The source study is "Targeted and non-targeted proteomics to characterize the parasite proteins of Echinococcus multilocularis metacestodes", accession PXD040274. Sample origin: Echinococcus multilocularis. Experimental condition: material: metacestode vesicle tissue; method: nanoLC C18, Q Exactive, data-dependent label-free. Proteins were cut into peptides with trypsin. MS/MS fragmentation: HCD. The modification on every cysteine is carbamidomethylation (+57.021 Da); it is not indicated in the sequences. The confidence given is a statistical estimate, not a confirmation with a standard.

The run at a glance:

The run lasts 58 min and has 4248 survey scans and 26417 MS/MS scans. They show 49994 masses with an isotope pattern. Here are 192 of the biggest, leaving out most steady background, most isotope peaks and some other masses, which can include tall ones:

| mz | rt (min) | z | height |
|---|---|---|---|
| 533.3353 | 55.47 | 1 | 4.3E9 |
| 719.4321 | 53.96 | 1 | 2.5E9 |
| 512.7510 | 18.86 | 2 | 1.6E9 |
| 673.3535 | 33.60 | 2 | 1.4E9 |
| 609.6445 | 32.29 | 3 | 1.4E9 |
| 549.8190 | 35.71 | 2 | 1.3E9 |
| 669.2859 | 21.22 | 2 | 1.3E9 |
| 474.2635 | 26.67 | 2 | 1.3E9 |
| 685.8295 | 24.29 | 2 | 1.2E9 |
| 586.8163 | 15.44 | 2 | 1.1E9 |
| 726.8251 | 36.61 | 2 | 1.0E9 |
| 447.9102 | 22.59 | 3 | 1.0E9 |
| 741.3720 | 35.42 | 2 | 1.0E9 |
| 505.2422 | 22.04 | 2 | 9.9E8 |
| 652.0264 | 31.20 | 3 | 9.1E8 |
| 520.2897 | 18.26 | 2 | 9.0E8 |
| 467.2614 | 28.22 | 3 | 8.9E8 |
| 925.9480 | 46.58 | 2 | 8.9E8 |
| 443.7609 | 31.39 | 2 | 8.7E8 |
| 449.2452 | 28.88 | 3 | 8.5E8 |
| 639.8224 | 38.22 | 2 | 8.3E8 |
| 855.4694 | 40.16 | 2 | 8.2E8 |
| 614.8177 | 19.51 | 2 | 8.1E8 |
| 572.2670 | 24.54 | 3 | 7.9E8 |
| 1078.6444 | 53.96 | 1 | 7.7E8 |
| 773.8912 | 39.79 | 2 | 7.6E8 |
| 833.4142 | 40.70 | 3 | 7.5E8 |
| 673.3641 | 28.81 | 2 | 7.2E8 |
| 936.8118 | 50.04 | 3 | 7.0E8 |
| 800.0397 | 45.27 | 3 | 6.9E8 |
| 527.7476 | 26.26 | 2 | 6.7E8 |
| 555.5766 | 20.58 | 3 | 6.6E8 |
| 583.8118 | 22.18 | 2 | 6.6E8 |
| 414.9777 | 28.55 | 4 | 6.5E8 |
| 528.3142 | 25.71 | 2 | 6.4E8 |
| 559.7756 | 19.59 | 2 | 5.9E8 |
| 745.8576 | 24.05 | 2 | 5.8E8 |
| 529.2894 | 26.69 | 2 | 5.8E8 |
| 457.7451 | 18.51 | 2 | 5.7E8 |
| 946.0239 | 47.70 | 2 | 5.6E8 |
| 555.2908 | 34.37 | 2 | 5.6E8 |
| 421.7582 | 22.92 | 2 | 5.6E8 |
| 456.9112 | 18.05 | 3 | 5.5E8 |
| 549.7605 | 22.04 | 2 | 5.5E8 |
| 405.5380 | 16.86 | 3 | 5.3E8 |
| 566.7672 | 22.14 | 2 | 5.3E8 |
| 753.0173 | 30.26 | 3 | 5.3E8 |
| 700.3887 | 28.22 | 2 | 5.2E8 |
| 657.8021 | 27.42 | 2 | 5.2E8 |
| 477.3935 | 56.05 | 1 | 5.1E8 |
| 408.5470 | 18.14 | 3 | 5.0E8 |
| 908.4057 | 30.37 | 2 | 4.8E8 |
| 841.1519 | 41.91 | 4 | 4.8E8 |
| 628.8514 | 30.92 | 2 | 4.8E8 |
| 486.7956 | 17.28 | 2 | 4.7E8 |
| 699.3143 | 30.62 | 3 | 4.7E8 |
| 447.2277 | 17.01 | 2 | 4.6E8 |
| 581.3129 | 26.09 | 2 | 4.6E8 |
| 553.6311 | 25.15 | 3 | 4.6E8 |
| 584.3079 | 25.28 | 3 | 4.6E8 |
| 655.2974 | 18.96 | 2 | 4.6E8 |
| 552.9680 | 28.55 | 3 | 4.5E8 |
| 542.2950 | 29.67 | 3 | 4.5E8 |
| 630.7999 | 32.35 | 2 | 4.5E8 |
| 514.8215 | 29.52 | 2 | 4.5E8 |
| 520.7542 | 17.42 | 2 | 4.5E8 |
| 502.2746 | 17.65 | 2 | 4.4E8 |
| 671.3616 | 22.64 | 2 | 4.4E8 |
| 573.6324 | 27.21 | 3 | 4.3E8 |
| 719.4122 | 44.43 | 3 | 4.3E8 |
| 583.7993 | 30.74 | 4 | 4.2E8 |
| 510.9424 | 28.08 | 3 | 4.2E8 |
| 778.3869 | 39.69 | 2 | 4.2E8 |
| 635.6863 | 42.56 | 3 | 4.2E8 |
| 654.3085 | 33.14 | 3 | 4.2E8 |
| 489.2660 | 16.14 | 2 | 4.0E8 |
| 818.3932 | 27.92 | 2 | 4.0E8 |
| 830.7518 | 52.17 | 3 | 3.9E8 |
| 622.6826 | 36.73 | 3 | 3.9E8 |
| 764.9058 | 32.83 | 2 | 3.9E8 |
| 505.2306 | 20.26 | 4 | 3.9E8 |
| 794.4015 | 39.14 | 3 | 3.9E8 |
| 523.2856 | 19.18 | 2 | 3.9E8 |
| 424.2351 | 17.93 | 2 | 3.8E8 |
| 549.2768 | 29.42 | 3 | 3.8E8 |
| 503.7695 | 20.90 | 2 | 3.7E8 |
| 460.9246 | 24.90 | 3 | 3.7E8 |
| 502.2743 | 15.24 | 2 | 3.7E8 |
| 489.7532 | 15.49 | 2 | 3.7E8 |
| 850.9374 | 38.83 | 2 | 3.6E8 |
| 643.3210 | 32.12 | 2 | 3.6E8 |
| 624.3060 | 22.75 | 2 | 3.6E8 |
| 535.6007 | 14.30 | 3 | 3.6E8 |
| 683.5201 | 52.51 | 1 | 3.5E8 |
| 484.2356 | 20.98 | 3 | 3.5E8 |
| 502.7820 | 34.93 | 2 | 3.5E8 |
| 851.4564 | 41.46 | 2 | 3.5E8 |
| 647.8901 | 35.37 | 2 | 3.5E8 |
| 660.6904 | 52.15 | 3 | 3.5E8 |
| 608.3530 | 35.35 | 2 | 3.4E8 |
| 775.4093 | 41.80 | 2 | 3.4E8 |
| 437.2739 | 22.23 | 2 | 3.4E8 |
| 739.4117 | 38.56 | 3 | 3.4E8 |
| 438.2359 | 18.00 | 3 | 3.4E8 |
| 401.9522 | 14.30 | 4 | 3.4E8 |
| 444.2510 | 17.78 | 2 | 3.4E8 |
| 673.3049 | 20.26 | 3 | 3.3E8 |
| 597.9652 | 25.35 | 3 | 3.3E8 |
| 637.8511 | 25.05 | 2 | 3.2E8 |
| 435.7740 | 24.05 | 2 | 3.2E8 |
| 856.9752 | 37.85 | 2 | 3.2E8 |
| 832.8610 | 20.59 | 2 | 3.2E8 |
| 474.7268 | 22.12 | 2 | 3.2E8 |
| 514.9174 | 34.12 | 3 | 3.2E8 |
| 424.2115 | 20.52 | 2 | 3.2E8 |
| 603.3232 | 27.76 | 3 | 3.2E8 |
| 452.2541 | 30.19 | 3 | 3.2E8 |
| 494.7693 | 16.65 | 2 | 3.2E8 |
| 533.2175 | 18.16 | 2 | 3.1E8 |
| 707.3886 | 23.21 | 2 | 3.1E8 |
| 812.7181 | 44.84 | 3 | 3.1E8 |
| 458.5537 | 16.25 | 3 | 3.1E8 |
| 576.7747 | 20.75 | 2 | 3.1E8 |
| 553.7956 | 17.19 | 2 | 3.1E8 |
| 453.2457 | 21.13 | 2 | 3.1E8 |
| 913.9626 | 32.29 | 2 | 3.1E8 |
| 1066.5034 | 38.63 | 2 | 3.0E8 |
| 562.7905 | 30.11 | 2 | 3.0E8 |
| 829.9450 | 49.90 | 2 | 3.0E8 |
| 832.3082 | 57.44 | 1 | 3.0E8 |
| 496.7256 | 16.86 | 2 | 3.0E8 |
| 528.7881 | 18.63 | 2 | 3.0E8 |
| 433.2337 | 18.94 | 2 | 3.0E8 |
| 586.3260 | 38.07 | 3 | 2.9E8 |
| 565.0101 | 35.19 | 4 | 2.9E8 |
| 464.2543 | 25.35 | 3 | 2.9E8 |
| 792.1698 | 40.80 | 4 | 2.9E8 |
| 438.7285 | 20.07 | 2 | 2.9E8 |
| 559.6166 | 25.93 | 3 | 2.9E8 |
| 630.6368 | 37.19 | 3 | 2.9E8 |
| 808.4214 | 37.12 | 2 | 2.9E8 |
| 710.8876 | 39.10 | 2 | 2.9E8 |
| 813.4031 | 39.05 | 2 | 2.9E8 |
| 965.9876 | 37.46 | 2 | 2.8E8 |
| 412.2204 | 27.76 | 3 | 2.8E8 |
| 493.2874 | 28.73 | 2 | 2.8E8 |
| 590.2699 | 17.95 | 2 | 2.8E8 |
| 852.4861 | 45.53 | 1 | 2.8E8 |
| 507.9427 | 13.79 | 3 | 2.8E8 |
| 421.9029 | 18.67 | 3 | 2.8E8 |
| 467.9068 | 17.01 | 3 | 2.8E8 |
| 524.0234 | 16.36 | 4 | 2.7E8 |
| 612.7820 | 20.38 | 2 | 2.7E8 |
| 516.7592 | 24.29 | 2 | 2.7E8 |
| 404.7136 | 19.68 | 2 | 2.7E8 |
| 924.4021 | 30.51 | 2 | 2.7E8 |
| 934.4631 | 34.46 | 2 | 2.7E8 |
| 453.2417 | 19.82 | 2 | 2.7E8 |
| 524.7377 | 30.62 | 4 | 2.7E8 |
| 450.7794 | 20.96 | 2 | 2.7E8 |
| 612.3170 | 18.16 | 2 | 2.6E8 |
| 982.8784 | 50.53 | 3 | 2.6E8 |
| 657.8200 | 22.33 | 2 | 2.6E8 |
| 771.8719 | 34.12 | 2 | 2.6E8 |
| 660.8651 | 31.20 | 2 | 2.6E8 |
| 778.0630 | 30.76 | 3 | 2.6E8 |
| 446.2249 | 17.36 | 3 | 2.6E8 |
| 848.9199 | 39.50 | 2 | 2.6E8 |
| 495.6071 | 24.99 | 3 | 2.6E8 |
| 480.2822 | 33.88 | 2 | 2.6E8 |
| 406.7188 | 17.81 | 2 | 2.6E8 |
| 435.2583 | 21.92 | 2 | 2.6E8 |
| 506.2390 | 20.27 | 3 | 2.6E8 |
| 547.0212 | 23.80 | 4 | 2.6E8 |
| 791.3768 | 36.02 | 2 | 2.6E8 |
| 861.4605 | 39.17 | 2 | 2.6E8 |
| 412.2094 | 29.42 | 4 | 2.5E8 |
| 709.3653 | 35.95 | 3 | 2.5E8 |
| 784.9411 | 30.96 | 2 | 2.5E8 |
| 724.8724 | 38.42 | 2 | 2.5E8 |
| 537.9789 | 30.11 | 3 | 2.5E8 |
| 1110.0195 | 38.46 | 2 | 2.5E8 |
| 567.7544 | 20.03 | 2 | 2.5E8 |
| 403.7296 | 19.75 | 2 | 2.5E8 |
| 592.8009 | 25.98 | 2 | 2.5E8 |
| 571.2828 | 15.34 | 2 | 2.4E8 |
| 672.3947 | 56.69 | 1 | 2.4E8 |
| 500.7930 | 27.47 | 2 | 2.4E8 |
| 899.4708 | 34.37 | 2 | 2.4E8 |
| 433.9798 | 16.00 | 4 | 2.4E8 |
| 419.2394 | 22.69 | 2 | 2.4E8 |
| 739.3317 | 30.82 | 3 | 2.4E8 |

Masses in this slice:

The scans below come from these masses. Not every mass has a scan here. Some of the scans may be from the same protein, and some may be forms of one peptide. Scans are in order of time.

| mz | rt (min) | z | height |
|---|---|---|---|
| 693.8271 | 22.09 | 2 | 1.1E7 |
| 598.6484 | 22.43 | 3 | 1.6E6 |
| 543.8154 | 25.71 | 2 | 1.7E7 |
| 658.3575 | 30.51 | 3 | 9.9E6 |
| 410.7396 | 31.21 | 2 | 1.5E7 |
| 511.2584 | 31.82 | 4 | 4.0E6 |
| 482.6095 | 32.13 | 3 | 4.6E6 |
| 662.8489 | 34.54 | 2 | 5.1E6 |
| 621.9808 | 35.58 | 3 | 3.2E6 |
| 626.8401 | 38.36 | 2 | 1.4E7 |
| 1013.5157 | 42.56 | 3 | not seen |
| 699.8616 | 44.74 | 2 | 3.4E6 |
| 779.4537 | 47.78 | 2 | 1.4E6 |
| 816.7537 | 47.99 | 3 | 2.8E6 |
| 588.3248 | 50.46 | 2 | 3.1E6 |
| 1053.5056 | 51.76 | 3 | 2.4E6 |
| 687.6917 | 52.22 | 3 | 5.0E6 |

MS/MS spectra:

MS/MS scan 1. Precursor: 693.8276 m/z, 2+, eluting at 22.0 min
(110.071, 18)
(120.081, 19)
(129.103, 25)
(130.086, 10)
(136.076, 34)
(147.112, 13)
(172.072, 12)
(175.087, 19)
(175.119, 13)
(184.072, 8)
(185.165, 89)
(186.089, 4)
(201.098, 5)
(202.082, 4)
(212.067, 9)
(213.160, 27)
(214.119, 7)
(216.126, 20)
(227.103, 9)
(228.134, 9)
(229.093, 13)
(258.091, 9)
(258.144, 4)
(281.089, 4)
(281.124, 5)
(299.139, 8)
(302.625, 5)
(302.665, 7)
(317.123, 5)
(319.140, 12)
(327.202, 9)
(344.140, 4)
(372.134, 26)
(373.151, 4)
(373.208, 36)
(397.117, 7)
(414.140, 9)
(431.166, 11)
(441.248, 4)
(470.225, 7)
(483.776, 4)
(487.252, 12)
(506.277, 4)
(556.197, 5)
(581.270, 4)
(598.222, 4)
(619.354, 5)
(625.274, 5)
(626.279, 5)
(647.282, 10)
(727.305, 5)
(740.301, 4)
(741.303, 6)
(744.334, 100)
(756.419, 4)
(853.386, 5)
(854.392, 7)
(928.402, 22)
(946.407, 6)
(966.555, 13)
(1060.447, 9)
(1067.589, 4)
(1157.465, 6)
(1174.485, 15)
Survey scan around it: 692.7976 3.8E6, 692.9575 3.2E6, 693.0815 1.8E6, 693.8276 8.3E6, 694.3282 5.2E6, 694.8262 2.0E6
Sequences that fit: unidentified

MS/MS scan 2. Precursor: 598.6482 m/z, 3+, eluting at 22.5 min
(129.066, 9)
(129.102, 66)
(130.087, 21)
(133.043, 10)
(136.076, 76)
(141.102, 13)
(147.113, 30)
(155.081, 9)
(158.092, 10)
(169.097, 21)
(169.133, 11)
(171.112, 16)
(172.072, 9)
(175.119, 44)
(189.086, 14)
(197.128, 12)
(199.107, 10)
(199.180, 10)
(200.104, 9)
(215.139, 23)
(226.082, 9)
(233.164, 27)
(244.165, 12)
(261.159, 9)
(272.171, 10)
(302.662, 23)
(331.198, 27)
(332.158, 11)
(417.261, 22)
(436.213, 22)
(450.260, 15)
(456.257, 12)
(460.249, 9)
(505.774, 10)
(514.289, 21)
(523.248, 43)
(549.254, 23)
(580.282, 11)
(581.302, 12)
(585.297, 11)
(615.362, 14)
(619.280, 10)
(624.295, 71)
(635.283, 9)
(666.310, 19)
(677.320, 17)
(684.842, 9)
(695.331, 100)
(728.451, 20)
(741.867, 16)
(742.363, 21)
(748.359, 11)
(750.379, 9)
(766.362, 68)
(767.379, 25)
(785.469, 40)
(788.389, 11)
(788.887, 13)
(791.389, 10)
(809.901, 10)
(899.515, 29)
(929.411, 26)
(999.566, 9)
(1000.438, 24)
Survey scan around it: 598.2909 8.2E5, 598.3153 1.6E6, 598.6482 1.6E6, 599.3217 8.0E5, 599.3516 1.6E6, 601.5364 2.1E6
Sequences that fit:
#1 FIRPTLGNQAATSSSSR at M+1 (secure, 99%)
Source protein: PUR alpha beta gamma DNA RNA binding (EmuJ_000441200, A0A068Y4R0)
Matched peaks:
175.12  y1+
436.21  y4+
523.25  y5+
624.30  y6+
695.33  y7+
766.36  y8+
261.16  b2+
417.26  b3+
615.36  b5+
728.45  b6+
785.47  b7+
899.52  b8+
450.26  b8++
514.29  b9++
158.09  y1-NH3+
332.16  y3-NH3+
677.32  y7-H2O+
748.36  y8-H2O+
505.77  b9-NH3++
233.16  a2+
171.11  internal LG
172.07  internal GN
189.09  internal TS
197.13  internal TL-H2O
199.11  internal PT
200.10  internal QA
215.14  internal TL

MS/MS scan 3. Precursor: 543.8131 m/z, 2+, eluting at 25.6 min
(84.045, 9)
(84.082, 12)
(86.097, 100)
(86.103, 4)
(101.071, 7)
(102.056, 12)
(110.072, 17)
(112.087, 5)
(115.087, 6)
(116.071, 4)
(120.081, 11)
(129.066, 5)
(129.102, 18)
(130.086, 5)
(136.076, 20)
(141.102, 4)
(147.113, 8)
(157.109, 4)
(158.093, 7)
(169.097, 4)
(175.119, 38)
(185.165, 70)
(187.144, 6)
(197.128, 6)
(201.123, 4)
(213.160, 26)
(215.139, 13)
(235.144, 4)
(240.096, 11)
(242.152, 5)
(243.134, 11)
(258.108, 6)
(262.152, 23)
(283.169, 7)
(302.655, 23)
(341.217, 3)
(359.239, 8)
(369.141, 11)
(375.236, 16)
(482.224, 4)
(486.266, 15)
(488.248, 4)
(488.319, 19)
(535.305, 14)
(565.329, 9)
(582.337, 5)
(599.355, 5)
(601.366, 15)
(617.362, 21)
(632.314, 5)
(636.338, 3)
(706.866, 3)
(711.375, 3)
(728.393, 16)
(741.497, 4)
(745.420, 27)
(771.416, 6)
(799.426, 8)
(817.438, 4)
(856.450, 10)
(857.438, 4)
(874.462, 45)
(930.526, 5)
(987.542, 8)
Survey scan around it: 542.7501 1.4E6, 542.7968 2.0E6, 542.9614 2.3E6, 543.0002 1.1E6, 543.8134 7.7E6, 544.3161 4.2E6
Sequences that fit:
#1 VLEQELISR (secure, 99%)
Source protein: Cullin 3 (A0A068Y1K5)
Matched peaks:
175.12  y1+
262.15  y2+
375.24  y3+
488.32  y4+
617.36  y5+
745.42  y6+
874.46  y7+
987.54  y8+
213.16  b2+
157.11  y1-H2O+
158.09  y1-NH3+
599.36  y5-H2O+
728.39  y6-NH3+
856.45  y7-H2O+
857.44  y7-NH3+
185.17  a2+
201.12  internal IS
215.14  internal LE-CO
240.10  internal EQ-H2O
243.13  internal LE
258.11  internal EQ
84.05  E-H2O immonium
86.10  L/I immonium
101.07  Q immonium
102.06  E immonium
112.09  R-NH3 immonium

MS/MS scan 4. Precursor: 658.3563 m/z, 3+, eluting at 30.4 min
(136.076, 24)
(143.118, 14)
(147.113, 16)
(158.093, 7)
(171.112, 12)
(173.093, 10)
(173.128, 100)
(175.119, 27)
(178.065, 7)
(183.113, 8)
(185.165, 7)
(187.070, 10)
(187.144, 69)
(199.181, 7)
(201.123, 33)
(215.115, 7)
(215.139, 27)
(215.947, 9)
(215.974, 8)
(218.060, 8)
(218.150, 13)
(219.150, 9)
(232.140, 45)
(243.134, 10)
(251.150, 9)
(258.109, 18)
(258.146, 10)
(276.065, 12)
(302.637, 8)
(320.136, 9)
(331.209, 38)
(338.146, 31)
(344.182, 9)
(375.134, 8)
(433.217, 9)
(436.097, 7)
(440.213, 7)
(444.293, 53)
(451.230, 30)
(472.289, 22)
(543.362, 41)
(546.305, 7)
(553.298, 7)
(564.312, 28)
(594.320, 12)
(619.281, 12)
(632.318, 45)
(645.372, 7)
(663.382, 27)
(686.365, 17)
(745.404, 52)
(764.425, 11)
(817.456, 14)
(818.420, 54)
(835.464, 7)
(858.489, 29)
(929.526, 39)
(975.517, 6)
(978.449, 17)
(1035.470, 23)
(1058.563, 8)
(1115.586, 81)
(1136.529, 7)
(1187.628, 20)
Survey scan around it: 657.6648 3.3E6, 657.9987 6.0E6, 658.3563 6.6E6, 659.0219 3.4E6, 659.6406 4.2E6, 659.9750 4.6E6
Sequences that fit:
#1 TITLEVEPSDSIENVKAK (uncertain, 60%)
#2 something unlisted (uncertain, 40%)
Source protein: Ubiquitin ribosomal protein L40 (EmuJ_000516800, A0A068Y3Y6), if the peptide is right
Matched peaks:
147.11  y1+
218.15  y2+
1187.63  y11+
594.32  y11++
215.14  b2+
201.12  y2-NH3+
187.14  a2+
Likely interfering peptide: EAHILVTATGCCDVIVGR (3+, m/z 657.66): y1+ 175.12, y2+ 232.14, y3+ 331.21, b3+ 338.15, y4+ 444.29, b4+ 451.23, y5+ 543.36, b5+ 564.31, b6+ 663.38, b7+ 764.43, y7+ 818.42, b8+ 835.46, y8+ 978.45, y9+ 1035.47

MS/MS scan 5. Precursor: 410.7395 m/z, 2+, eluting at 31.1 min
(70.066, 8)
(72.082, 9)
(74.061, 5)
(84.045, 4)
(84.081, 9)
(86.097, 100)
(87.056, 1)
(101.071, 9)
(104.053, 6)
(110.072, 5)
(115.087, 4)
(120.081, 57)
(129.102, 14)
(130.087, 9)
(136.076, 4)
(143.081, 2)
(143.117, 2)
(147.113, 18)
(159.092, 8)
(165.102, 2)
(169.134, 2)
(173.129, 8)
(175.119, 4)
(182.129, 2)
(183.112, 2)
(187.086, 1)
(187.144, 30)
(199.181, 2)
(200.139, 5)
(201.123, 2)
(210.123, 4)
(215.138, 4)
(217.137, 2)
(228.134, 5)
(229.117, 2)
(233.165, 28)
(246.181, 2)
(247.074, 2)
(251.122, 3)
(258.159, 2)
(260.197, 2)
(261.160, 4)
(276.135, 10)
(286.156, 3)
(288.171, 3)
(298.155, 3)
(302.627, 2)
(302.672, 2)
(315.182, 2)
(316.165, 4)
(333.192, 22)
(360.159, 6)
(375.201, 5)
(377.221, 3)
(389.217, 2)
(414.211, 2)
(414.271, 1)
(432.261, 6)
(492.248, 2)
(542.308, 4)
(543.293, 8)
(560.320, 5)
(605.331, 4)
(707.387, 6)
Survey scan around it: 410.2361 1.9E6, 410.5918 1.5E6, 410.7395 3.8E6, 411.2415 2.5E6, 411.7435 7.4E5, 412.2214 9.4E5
Sequences that fit:
#1 TLLDMVK at M+1 (probable, 85%)
#2 something unlisted (outside chance, 15%)
Source protein: Cullin 3 (A0A068Y1K5)
Matched peaks:
147.11  y1+
246.18  y2+
377.22  y3+
492.25  y4+
605.33  y5+
215.14  b2+
129.10  y1-H2O+
130.09  y1-NH3+
74.06  a1+
187.14  a2+
360.16  internal LDM
72.08  V immonium
84.08  K-NH3 immonium
86.10  L/I immonium
104.05  M immonium

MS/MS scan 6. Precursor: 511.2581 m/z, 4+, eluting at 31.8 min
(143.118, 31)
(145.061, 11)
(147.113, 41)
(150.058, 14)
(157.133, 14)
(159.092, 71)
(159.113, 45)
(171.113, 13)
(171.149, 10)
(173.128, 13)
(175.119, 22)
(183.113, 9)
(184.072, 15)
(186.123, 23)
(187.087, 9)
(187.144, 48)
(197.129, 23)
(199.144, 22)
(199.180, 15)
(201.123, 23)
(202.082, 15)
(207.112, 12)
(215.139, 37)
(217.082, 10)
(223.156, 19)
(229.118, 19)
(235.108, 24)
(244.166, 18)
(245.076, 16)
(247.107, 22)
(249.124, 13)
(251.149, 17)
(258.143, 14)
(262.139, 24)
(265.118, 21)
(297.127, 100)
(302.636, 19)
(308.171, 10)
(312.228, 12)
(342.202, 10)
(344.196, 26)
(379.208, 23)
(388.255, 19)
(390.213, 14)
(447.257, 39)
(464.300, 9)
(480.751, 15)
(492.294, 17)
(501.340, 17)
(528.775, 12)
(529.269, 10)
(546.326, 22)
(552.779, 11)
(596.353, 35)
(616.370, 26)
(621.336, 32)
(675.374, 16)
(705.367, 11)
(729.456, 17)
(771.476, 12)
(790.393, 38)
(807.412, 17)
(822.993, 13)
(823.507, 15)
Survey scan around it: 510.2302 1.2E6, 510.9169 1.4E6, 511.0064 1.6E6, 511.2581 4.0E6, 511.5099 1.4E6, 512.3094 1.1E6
Sequences that fit:
#1 AGIHIEWEGSGLDEVGKDK at M+2 (secure, 99%)
Source protein: GDP-mannose 4,6-dehydratase (EmuJ_000690100, A0A068YAZ6)
Matched peaks:
147.11  y1+
262.14  y2+
447.26  y4+
546.33  y5+
675.37  y6+
790.39  y7+
480.75  y9++
552.78  y11++
379.21  b4+
492.29  b5+
621.34  b6+
807.41  b7+
464.30  a5+
184.07  internal GSG-H2O
202.08  internal GSG
258.14  internal SGL
308.17  internal GIH
159.09  W immonium

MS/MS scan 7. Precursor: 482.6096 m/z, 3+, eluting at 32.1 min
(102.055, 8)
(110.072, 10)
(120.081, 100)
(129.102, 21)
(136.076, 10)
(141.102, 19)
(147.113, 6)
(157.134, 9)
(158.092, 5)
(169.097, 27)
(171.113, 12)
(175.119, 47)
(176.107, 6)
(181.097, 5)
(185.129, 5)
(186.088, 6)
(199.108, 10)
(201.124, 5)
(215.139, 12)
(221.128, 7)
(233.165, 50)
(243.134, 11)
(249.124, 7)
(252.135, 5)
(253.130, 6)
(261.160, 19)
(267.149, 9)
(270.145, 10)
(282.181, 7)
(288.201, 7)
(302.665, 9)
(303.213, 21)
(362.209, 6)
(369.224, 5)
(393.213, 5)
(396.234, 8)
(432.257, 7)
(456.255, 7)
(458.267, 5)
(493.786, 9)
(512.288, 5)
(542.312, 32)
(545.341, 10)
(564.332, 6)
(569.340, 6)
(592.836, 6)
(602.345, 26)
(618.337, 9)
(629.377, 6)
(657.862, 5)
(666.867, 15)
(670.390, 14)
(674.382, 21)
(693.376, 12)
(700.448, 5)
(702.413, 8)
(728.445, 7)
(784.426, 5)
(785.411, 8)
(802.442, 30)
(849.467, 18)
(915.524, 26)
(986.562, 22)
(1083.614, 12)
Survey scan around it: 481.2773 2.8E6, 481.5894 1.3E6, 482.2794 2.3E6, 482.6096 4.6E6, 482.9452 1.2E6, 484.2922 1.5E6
Sequences that fit:
#1 IFTPALQELEKR at M+1 (probable, 90%)
Matched peaks:
175.12  y1+
303.21  y2+
432.26  y3+
545.34  y4+
674.38  y5+
802.44  y6+
915.52  y7+
458.27  y7++
986.56  y8+
493.79  y8++
1083.61  y9+
542.31  y9++
592.84  y10++
261.16  b2+
362.21  b3+
158.09  y1-NH3+
784.43  y6-H2O+
785.41  y6-NH3+
393.21  y6-NH3++
657.86  y11-NH3++
512.29  b5-H2O+
233.17  a2+
141.10  internal PA-CO
157.13  internal AL-CO
169.10  internal PA
171.11  internal TP-CO
181.10  internal TP-H2O
185.13  internal AL
199.11  internal TP
215.14  internal EL-CO
221.13  internal FT-CO
243.13  internal EL
249.12  internal FT
252.14  internal TPA-H2O
270.15  internal TPA
282.18  internal PAL
102.06  E immonium
120.08  F immonium

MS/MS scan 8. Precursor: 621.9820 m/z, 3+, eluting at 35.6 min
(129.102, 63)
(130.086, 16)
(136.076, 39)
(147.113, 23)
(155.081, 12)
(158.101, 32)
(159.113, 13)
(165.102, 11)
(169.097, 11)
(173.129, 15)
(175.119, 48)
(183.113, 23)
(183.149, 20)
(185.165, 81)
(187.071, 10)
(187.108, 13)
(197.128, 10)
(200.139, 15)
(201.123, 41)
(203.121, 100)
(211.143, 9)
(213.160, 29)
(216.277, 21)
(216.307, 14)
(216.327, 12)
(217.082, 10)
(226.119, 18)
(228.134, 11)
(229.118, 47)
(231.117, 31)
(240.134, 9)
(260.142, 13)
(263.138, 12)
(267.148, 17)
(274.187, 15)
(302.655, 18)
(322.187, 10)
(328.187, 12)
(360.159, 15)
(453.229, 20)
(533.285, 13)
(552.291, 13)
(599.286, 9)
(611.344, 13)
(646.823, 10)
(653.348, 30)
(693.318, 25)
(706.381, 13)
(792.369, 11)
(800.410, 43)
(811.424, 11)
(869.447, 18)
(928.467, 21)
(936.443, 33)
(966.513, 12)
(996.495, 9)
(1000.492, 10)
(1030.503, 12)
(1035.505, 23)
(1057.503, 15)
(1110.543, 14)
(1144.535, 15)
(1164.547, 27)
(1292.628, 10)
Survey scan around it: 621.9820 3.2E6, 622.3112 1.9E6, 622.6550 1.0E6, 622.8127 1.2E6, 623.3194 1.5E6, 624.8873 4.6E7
Sequences that fit: unknown

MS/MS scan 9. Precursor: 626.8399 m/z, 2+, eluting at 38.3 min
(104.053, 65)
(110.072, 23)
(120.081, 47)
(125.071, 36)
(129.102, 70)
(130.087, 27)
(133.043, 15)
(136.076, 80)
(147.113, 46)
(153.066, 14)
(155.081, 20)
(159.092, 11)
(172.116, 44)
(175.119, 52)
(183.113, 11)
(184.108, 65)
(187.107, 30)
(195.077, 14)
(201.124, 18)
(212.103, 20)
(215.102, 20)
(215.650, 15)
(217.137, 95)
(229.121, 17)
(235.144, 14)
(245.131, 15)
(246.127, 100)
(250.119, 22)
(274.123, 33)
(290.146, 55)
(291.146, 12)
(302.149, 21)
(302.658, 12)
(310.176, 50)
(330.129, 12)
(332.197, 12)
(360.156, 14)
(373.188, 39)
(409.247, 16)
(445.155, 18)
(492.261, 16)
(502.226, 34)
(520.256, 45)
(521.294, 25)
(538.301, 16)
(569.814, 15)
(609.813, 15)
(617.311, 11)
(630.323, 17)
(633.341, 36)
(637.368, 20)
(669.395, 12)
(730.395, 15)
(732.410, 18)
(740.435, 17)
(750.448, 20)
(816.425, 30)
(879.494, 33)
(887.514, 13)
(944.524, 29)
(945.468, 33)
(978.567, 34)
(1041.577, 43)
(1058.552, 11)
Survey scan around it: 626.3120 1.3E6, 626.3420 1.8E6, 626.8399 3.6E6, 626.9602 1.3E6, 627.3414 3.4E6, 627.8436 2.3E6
Sequences that fit:
#1 NPPGFAFIVYK (secure, 99%)
Source protein: Arginine:serine rich splicing factor (EmuJ_000446400, A0A068Y4L5)
Matched peaks:
147.11  y1+
310.18  y2+
409.25  y3+
669.40  y5+
740.44  y6+
944.52  y8+
1041.58  y9+
521.29  y9++
569.81  y10++
212.10  b2+
129.10  y1-H2O+
130.09  y1-NH3+
195.08  b2-NH3+
291.15  b3-H2O+
184.11  a2+
302.15  internal PGF
332.20  internal AFI
373.19  internal PGFA
520.26  internal PGFAF
617.31  internal PPGFAF
633.34  internal PGFAFI
120.08  F immonium
136.08  Y immonium
Likely interfering peptide: MLDVDDMIESVKPDDR (3+, m/z 626.63): y1+ 175.12, b2+ 245.13, y2+ 290.15, b3+ 360.16, y4+ 502.23, y5+ 630.32, y7+ 816.43, y8+ 945.47, y9+ 1058.55

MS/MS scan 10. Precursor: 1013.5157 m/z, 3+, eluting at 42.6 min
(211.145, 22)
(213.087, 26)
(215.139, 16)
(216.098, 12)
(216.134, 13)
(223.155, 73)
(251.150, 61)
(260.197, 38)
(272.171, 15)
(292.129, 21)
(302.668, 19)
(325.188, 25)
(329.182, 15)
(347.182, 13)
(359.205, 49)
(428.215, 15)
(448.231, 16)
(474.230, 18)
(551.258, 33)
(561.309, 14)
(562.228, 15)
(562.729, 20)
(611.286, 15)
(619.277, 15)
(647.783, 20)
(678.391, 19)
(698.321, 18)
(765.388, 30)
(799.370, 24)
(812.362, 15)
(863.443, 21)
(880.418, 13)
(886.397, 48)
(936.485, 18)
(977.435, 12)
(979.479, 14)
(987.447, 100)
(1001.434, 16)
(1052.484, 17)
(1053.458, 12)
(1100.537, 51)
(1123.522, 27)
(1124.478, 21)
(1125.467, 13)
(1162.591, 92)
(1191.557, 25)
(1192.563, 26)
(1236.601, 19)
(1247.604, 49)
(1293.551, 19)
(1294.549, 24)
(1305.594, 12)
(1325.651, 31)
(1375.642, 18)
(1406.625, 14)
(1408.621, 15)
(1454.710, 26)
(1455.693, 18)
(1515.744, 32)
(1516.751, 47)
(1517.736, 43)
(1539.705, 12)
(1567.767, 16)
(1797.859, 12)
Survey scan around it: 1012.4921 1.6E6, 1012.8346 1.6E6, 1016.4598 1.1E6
Sequences that fit:
#1 HINTIVNMENSGLTYLLANERYDDIK at M+2 (uncertain, 55%)
#2 something unlisted (uncertain, 45%)
Source protein: Cullin 3 (A0A068Y1K5), if the peptide is right
Matched peaks:
260.20  y2+
1052.48  y8+
1123.52  y9+
1236.60  y10+
251.15  b2+
678.39  b6+
347.18  b3-H2O+
448.23  b4-H2O+
561.31  b5-H2O+
223.16  a2+

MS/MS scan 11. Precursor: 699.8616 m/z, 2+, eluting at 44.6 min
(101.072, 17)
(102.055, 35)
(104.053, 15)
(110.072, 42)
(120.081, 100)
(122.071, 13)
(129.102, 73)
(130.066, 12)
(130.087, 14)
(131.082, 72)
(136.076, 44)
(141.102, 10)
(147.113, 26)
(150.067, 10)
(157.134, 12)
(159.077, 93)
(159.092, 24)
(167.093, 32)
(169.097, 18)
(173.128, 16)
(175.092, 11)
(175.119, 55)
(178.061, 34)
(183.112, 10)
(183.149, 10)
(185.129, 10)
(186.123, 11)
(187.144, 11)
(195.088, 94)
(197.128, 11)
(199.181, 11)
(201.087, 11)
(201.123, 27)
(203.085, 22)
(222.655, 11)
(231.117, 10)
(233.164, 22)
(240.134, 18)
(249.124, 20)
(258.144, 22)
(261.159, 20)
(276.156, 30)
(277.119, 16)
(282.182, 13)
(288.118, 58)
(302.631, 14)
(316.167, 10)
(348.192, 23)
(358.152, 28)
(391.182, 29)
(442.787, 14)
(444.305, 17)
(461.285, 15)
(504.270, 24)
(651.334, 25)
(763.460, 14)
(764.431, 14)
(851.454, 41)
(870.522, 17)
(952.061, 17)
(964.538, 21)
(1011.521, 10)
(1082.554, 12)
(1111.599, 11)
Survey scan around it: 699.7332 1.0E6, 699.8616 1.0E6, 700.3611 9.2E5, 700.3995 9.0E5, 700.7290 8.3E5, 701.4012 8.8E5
Sequences that fit:
#1 SAEFLSLFIDEK (secure, 99%)
Source protein: Cullin 3 (A0A068Y1K5)
Matched peaks:
147.11  y1+
276.16  y2+
391.18  y3+
504.27  y4+
651.33  y5+
764.43  y6+
851.45  y7+
964.54  y8+
1111.60  y9+
159.08  b2+
288.12  b3+
129.10  y1-H2O+
130.09  y1-NH3+
258.14  y2-H2O+
131.08  a2+
348.19  internal FLS
102.06  E immonium
120.08  F immonium

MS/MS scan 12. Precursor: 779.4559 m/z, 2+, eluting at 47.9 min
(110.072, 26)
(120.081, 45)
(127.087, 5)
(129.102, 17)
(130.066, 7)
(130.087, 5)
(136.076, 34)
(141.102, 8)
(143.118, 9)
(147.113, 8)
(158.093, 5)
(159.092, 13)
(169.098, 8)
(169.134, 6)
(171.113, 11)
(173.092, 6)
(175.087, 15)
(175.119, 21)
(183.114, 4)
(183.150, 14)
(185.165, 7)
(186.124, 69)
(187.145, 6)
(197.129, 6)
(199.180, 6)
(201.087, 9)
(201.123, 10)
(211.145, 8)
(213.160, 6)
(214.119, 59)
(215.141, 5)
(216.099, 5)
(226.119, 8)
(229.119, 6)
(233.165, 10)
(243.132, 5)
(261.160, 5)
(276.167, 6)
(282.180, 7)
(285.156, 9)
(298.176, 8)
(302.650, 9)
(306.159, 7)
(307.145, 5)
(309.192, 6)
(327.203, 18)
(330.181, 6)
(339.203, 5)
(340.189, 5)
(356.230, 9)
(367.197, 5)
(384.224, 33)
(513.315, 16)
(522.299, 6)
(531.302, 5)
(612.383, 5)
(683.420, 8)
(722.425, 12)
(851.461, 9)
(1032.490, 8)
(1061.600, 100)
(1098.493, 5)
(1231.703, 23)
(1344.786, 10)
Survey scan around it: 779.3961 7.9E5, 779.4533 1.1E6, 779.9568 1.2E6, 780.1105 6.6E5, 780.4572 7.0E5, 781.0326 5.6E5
Sequences that fit:
#1 NVIGIPLESLVTFR (secure, 99%)
Source protein: PUR alpha beta gamma DNA RNA binding (EmuJ_000441200, A0A068Y4R0)
Matched peaks:
175.12  y1+
522.30  y4+
722.43  y6+
851.46  y7+
1061.60  y9+
531.30  y9++
1231.70  y11+
1344.79  y12+
214.12  b2+
327.20  b3+
384.22  b4+
158.09  y1-NH3+
309.19  b3-H2O+
367.20  b4-NH3+
186.12  a2+
356.23  a4+
143.12  internal IG-CO
171.11  internal IG
183.11  internal SL-H2O
183.15  internal IP-CO
185.17  internal VI-CO
201.12  internal SL
211.15  internal IP
213.16  internal VI
215.14  internal LE-CO
243.13  internal LE
340.19  internal PLE
120.08  F immonium

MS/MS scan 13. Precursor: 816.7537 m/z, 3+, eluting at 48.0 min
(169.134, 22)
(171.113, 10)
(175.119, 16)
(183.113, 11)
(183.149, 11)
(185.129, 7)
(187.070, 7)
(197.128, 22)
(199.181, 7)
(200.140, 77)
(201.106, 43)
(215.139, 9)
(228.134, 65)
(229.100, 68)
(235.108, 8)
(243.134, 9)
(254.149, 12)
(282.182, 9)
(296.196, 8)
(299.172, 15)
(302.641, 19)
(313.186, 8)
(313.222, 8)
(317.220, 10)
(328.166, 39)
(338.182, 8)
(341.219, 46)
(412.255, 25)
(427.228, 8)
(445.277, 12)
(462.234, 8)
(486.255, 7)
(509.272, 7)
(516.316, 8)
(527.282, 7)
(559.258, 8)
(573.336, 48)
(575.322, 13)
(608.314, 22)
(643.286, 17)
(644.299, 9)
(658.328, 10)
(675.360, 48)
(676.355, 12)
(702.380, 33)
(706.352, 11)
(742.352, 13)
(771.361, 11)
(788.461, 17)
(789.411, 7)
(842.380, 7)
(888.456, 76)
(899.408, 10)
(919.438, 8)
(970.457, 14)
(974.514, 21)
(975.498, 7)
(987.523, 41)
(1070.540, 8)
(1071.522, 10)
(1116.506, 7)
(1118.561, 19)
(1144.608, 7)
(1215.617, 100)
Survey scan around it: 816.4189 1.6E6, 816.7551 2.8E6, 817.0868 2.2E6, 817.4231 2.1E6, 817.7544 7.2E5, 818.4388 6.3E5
Sequences that fit:
#1 NLIAYMSSGPVVPMVWEGAQAVK at M+1 (secure, 99%)
Source protein: nucleoside-diphosphate kinase (EmuJ_001117000, A0A068YML6)
Matched peaks:
317.22  y3+
445.28  y4+
516.32  y5+
573.34  y6+
702.38  y7+
888.46  y8+
987.52  y9+
1118.56  y10+
1215.62  y11+
608.31  y11++
228.13  b2+
341.22  b3+
412.26  b4+
575.32  b5+
706.35  b6+
919.44  b9-H2O+
200.14  a2+
313.22  a3+
169.13  internal PV-CO
171.11  internal AV
185.13  internal IA
187.07  internal EG
197.13  internal PV
201.11  internal PM-CO
229.10  internal PM
235.11  internal AY
254.15  internal GPV
296.20  internal PVV
299.17  internal QAV
328.17  internal VPM

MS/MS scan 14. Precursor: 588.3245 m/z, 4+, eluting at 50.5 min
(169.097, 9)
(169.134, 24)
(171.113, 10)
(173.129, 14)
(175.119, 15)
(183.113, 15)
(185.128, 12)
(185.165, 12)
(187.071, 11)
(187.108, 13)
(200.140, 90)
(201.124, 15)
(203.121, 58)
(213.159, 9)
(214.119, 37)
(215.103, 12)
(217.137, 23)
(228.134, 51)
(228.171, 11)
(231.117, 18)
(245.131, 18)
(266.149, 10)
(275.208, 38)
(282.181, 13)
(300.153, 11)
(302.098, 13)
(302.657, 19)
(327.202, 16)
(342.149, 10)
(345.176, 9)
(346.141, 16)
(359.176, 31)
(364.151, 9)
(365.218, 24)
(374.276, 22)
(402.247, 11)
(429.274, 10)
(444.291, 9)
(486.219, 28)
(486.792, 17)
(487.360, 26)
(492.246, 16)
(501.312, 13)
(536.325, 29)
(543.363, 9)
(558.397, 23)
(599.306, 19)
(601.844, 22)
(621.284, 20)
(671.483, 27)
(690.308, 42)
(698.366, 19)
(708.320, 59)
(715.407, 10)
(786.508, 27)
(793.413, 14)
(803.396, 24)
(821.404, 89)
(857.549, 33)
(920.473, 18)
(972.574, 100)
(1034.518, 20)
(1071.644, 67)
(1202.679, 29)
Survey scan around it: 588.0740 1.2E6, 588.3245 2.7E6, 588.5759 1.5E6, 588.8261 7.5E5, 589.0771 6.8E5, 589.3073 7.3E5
Sequences that fit:
#1 KTDFESLVNLMVDADLALVKK at M+1 (secure, 99%)
Source protein: GDP-mannose 4,6-dehydratase (EmuJ_000690100, A0A068YAZ6)
Matched peaks:
275.21  y2+
374.28  y3+
487.36  y4+
558.40  y5+
671.48  y6+
786.51  y7+
857.55  y8+
429.27  y8++
972.57  y9+
486.79  y9++
1071.64  y10+
536.33  y10++
1202.68  y11+
601.84  y11++
715.41  y13++
345.18  b3+
492.25  b4+
621.28  b5+
708.32  b6+
821.40  b7+
920.47  b8+
1034.52  b9+
690.31  b6-H2O+
803.40  b7-H2O+
793.41  a7+
173.13  internal SL-CO
183.11  internal SL-H2O
185.13  internal LA
185.17  internal LV-CO
187.07  internal DA
187.11  internal VD-CO
200.14  internal NL-CO
201.12  internal SL
203.12  internal MV-CO
213.16  internal LV
214.12  internal VN
215.10  internal VD
217.14  internal LM-CO
228.13  internal NL
228.17  internal VK
231.12  internal MV
245.13  internal LM
300.15  internal ADL
302.10  internal DAD
327.20  internal LVN
346.14  internal MVD
359.18  internal NLM
364.15  internal TDF

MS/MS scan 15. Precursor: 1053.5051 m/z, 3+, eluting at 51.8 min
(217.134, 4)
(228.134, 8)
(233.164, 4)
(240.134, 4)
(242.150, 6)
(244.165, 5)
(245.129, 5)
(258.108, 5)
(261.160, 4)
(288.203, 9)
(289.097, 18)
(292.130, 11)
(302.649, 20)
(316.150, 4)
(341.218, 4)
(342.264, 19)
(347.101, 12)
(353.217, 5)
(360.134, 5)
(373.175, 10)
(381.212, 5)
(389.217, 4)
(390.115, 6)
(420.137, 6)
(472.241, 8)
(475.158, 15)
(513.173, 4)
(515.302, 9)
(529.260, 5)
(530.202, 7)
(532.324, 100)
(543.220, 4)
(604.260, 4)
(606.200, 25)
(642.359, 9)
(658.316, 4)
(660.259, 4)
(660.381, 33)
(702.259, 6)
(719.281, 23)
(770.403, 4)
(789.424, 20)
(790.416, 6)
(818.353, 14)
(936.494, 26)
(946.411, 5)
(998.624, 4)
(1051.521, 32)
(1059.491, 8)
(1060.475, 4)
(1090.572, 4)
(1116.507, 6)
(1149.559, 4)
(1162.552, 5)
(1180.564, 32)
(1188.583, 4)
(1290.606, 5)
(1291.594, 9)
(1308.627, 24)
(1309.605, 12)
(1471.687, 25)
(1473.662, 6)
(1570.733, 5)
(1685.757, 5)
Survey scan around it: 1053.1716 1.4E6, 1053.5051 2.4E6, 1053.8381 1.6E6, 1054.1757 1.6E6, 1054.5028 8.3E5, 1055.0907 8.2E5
Sequences that fit:
#1 DACQMLVQLGVGSLDVYQEDFEQPFLR at M+1 (secure, 99%)
Source protein: Cullin 3 (A0A068Y1K5)
Matched peaks:
288.20  y2+
532.32  y4+
660.38  y5+
789.42  y6+
936.49  y7+
1051.52  y8+
1180.56  y9+
1308.63  y10+
1471.69  y11+
1570.73  y12+
1685.76  y13+
347.10  b3+
475.16  b4+
606.20  b5+
719.28  b6+
818.35  b7+
946.41  b8+
1059.49  b9+
1116.51  b10+
515.30  y4-NH3+
1162.55  y9-H2O+
1290.61  y10-H2O+
1291.59  y10-NH3+
702.26  b6-NH3+
228.13  internal VQ
233.16  internal FL-CO
242.15  internal QL
245.13  internal ML
258.11  internal QE
261.16  internal FL
289.10  internal CQ
292.13  internal YQ
316.15  internal SLD
341.22  internal LVQ
360.13  internal ACQ
420.14  internal CQM

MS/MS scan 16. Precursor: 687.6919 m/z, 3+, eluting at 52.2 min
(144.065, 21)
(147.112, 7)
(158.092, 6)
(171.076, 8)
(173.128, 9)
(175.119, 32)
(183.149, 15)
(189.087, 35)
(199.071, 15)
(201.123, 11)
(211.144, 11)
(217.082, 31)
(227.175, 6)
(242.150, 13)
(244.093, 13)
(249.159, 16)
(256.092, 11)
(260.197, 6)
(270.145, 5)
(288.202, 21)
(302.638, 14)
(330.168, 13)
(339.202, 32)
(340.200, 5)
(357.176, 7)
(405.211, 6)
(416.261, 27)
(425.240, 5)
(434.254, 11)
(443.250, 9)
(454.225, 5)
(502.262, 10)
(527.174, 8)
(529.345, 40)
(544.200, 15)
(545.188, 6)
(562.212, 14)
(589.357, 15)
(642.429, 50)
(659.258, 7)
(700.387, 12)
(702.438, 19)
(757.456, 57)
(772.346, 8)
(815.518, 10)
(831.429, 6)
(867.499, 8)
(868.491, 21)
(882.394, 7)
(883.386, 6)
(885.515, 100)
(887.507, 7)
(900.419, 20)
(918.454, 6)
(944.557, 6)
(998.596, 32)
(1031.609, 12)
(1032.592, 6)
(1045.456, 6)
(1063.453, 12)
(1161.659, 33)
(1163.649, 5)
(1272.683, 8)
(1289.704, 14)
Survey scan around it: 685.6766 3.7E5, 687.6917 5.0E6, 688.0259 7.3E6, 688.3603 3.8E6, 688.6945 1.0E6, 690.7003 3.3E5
Sequences that fit:
#1 DTGSSNPLQYIQDLLQLR (secure, 99%)
Source protein: Cullin 3 (A0A068Y1K5)
Matched peaks:
175.12  y1+
288.20  y2+
416.26  y3+
529.35  y4+
642.43  y5+
757.46  y6+
885.52  y7+
998.60  y8+
1161.66  y9+
217.08  b2+
562.21  b6+
659.26  b7+
772.35  b8+
158.09  y1-NH3+
867.50  y7-H2O+
868.49  y7-NH3+
434.25  y7-H2O++
1272.68  y10-NH3+
199.07  b2-H2O+
256.09  b3-H2O+
544.20  b6-H2O+
545.19  b6-NH3+
882.39  b9-H2O+
883.39  b9-NH3+
1045.46  b10-H2O+
189.09  a2+
183.15  internal PL-CO
211.14  internal PL
227.18  internal LL
242.15  internal LQ
244.09  internal QD
339.20  internal PLQ
357.18  internal IQD
405.21  internal LQY
502.26  internal PLQY
Likely interfering peptide: KEELTVMSISEIISELLK (3+, m/z 688.05): y1+ 147.11, y2+ 260.20, y5+ 589.36, b6+ 700.39, y6+ 702.44, y7+ 815.52, b7+ 831.43, b8+ 918.45

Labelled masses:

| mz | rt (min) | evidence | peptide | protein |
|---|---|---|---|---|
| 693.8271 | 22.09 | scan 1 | unknown | - |
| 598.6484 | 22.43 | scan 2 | FIRPTLGNQAATSSSSR at M+1 | PUR alpha beta gamma DNA RNA binding (A0A068Y4R0) |
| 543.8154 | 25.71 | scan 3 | VLEQELISR | Cullin 3 (A0A068Y1K5) |
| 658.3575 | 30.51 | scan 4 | TITLEVEPSDSIENVKAK (uncertain) | Ubiquitin ribosomal protein L40 (A0A068Y3Y6), if the peptide is right |
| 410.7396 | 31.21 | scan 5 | TLLDMVK at M+1 | Cullin 3 (A0A068Y1K5) |
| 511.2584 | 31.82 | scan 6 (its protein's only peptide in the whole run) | AGIHIEWEGSGLDEVGKDK at M+2 | GDP-mannose 4,6-dehydratase (A0A068YAZ6) (rests on one peptide) |
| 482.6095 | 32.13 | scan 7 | IFTPALQELEKR at M+1 | - |
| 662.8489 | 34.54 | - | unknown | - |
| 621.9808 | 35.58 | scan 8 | unknown | - |
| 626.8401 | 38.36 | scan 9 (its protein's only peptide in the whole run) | NPPGFAFIVYK | Arginine:serine rich splicing factor (A0A068Y4L5) (rests on one peptide) |
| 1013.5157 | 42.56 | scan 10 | HINTIVNMENSGLTYLLANERYDDIK at M+2 (uncertain) | Cullin 3 (A0A068Y1K5), if the peptide is right |
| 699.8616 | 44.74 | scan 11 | SAEFLSLFIDEK | Cullin 3 (A0A068Y1K5) |
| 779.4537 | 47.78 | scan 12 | NVIGIPLESLVTFR | PUR alpha beta gamma DNA RNA binding (A0A068Y4R0) |
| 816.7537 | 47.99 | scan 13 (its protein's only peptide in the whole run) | NLIAYMSSGPVVPMVWEGAQAVK at M+1 | nucleoside-diphosphate kinase (A0A068YML6) (rests on one peptide) |
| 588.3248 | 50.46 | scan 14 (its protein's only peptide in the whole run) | KTDFESLVNLMVDADLALVKK at M+1 | GDP-mannose 4,6-dehydratase (A0A068YAZ6) (rests on one peptide) |
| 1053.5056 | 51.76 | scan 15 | DACQMLVQLGVGSLDVYQEDFEQPFLR at M+1 | Cullin 3 (A0A068Y1K5) |
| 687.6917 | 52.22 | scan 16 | DTGSSNPLQYIQDLLQLR | Cullin 3 (A0A068Y1K5) |

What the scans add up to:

- Scans 2 and 12: 2 peptides of PUR alpha beta gamma DNA RNA binding (EmuJ_000441200, A0A068Y4R0). These scans cover residues 286-299 and 333-349 of its 452 residues.
- Scans 3, 5, 11, 15 and 16: 5 peptides of Cullin 3 (A0A068Y1K5). These scans cover residues 148-154, 169-195, 248-256, 316-333 and 367-378 of its 830 residues. Scan 10 may belong here too.
- Scans 6 and 14: 2 peptides of GDP-mannose 4,6-dehydratase (EmuJ_000690100, A0A068YAZ6). These scans cover residues 259-277 and 315-335 of its 337 residues.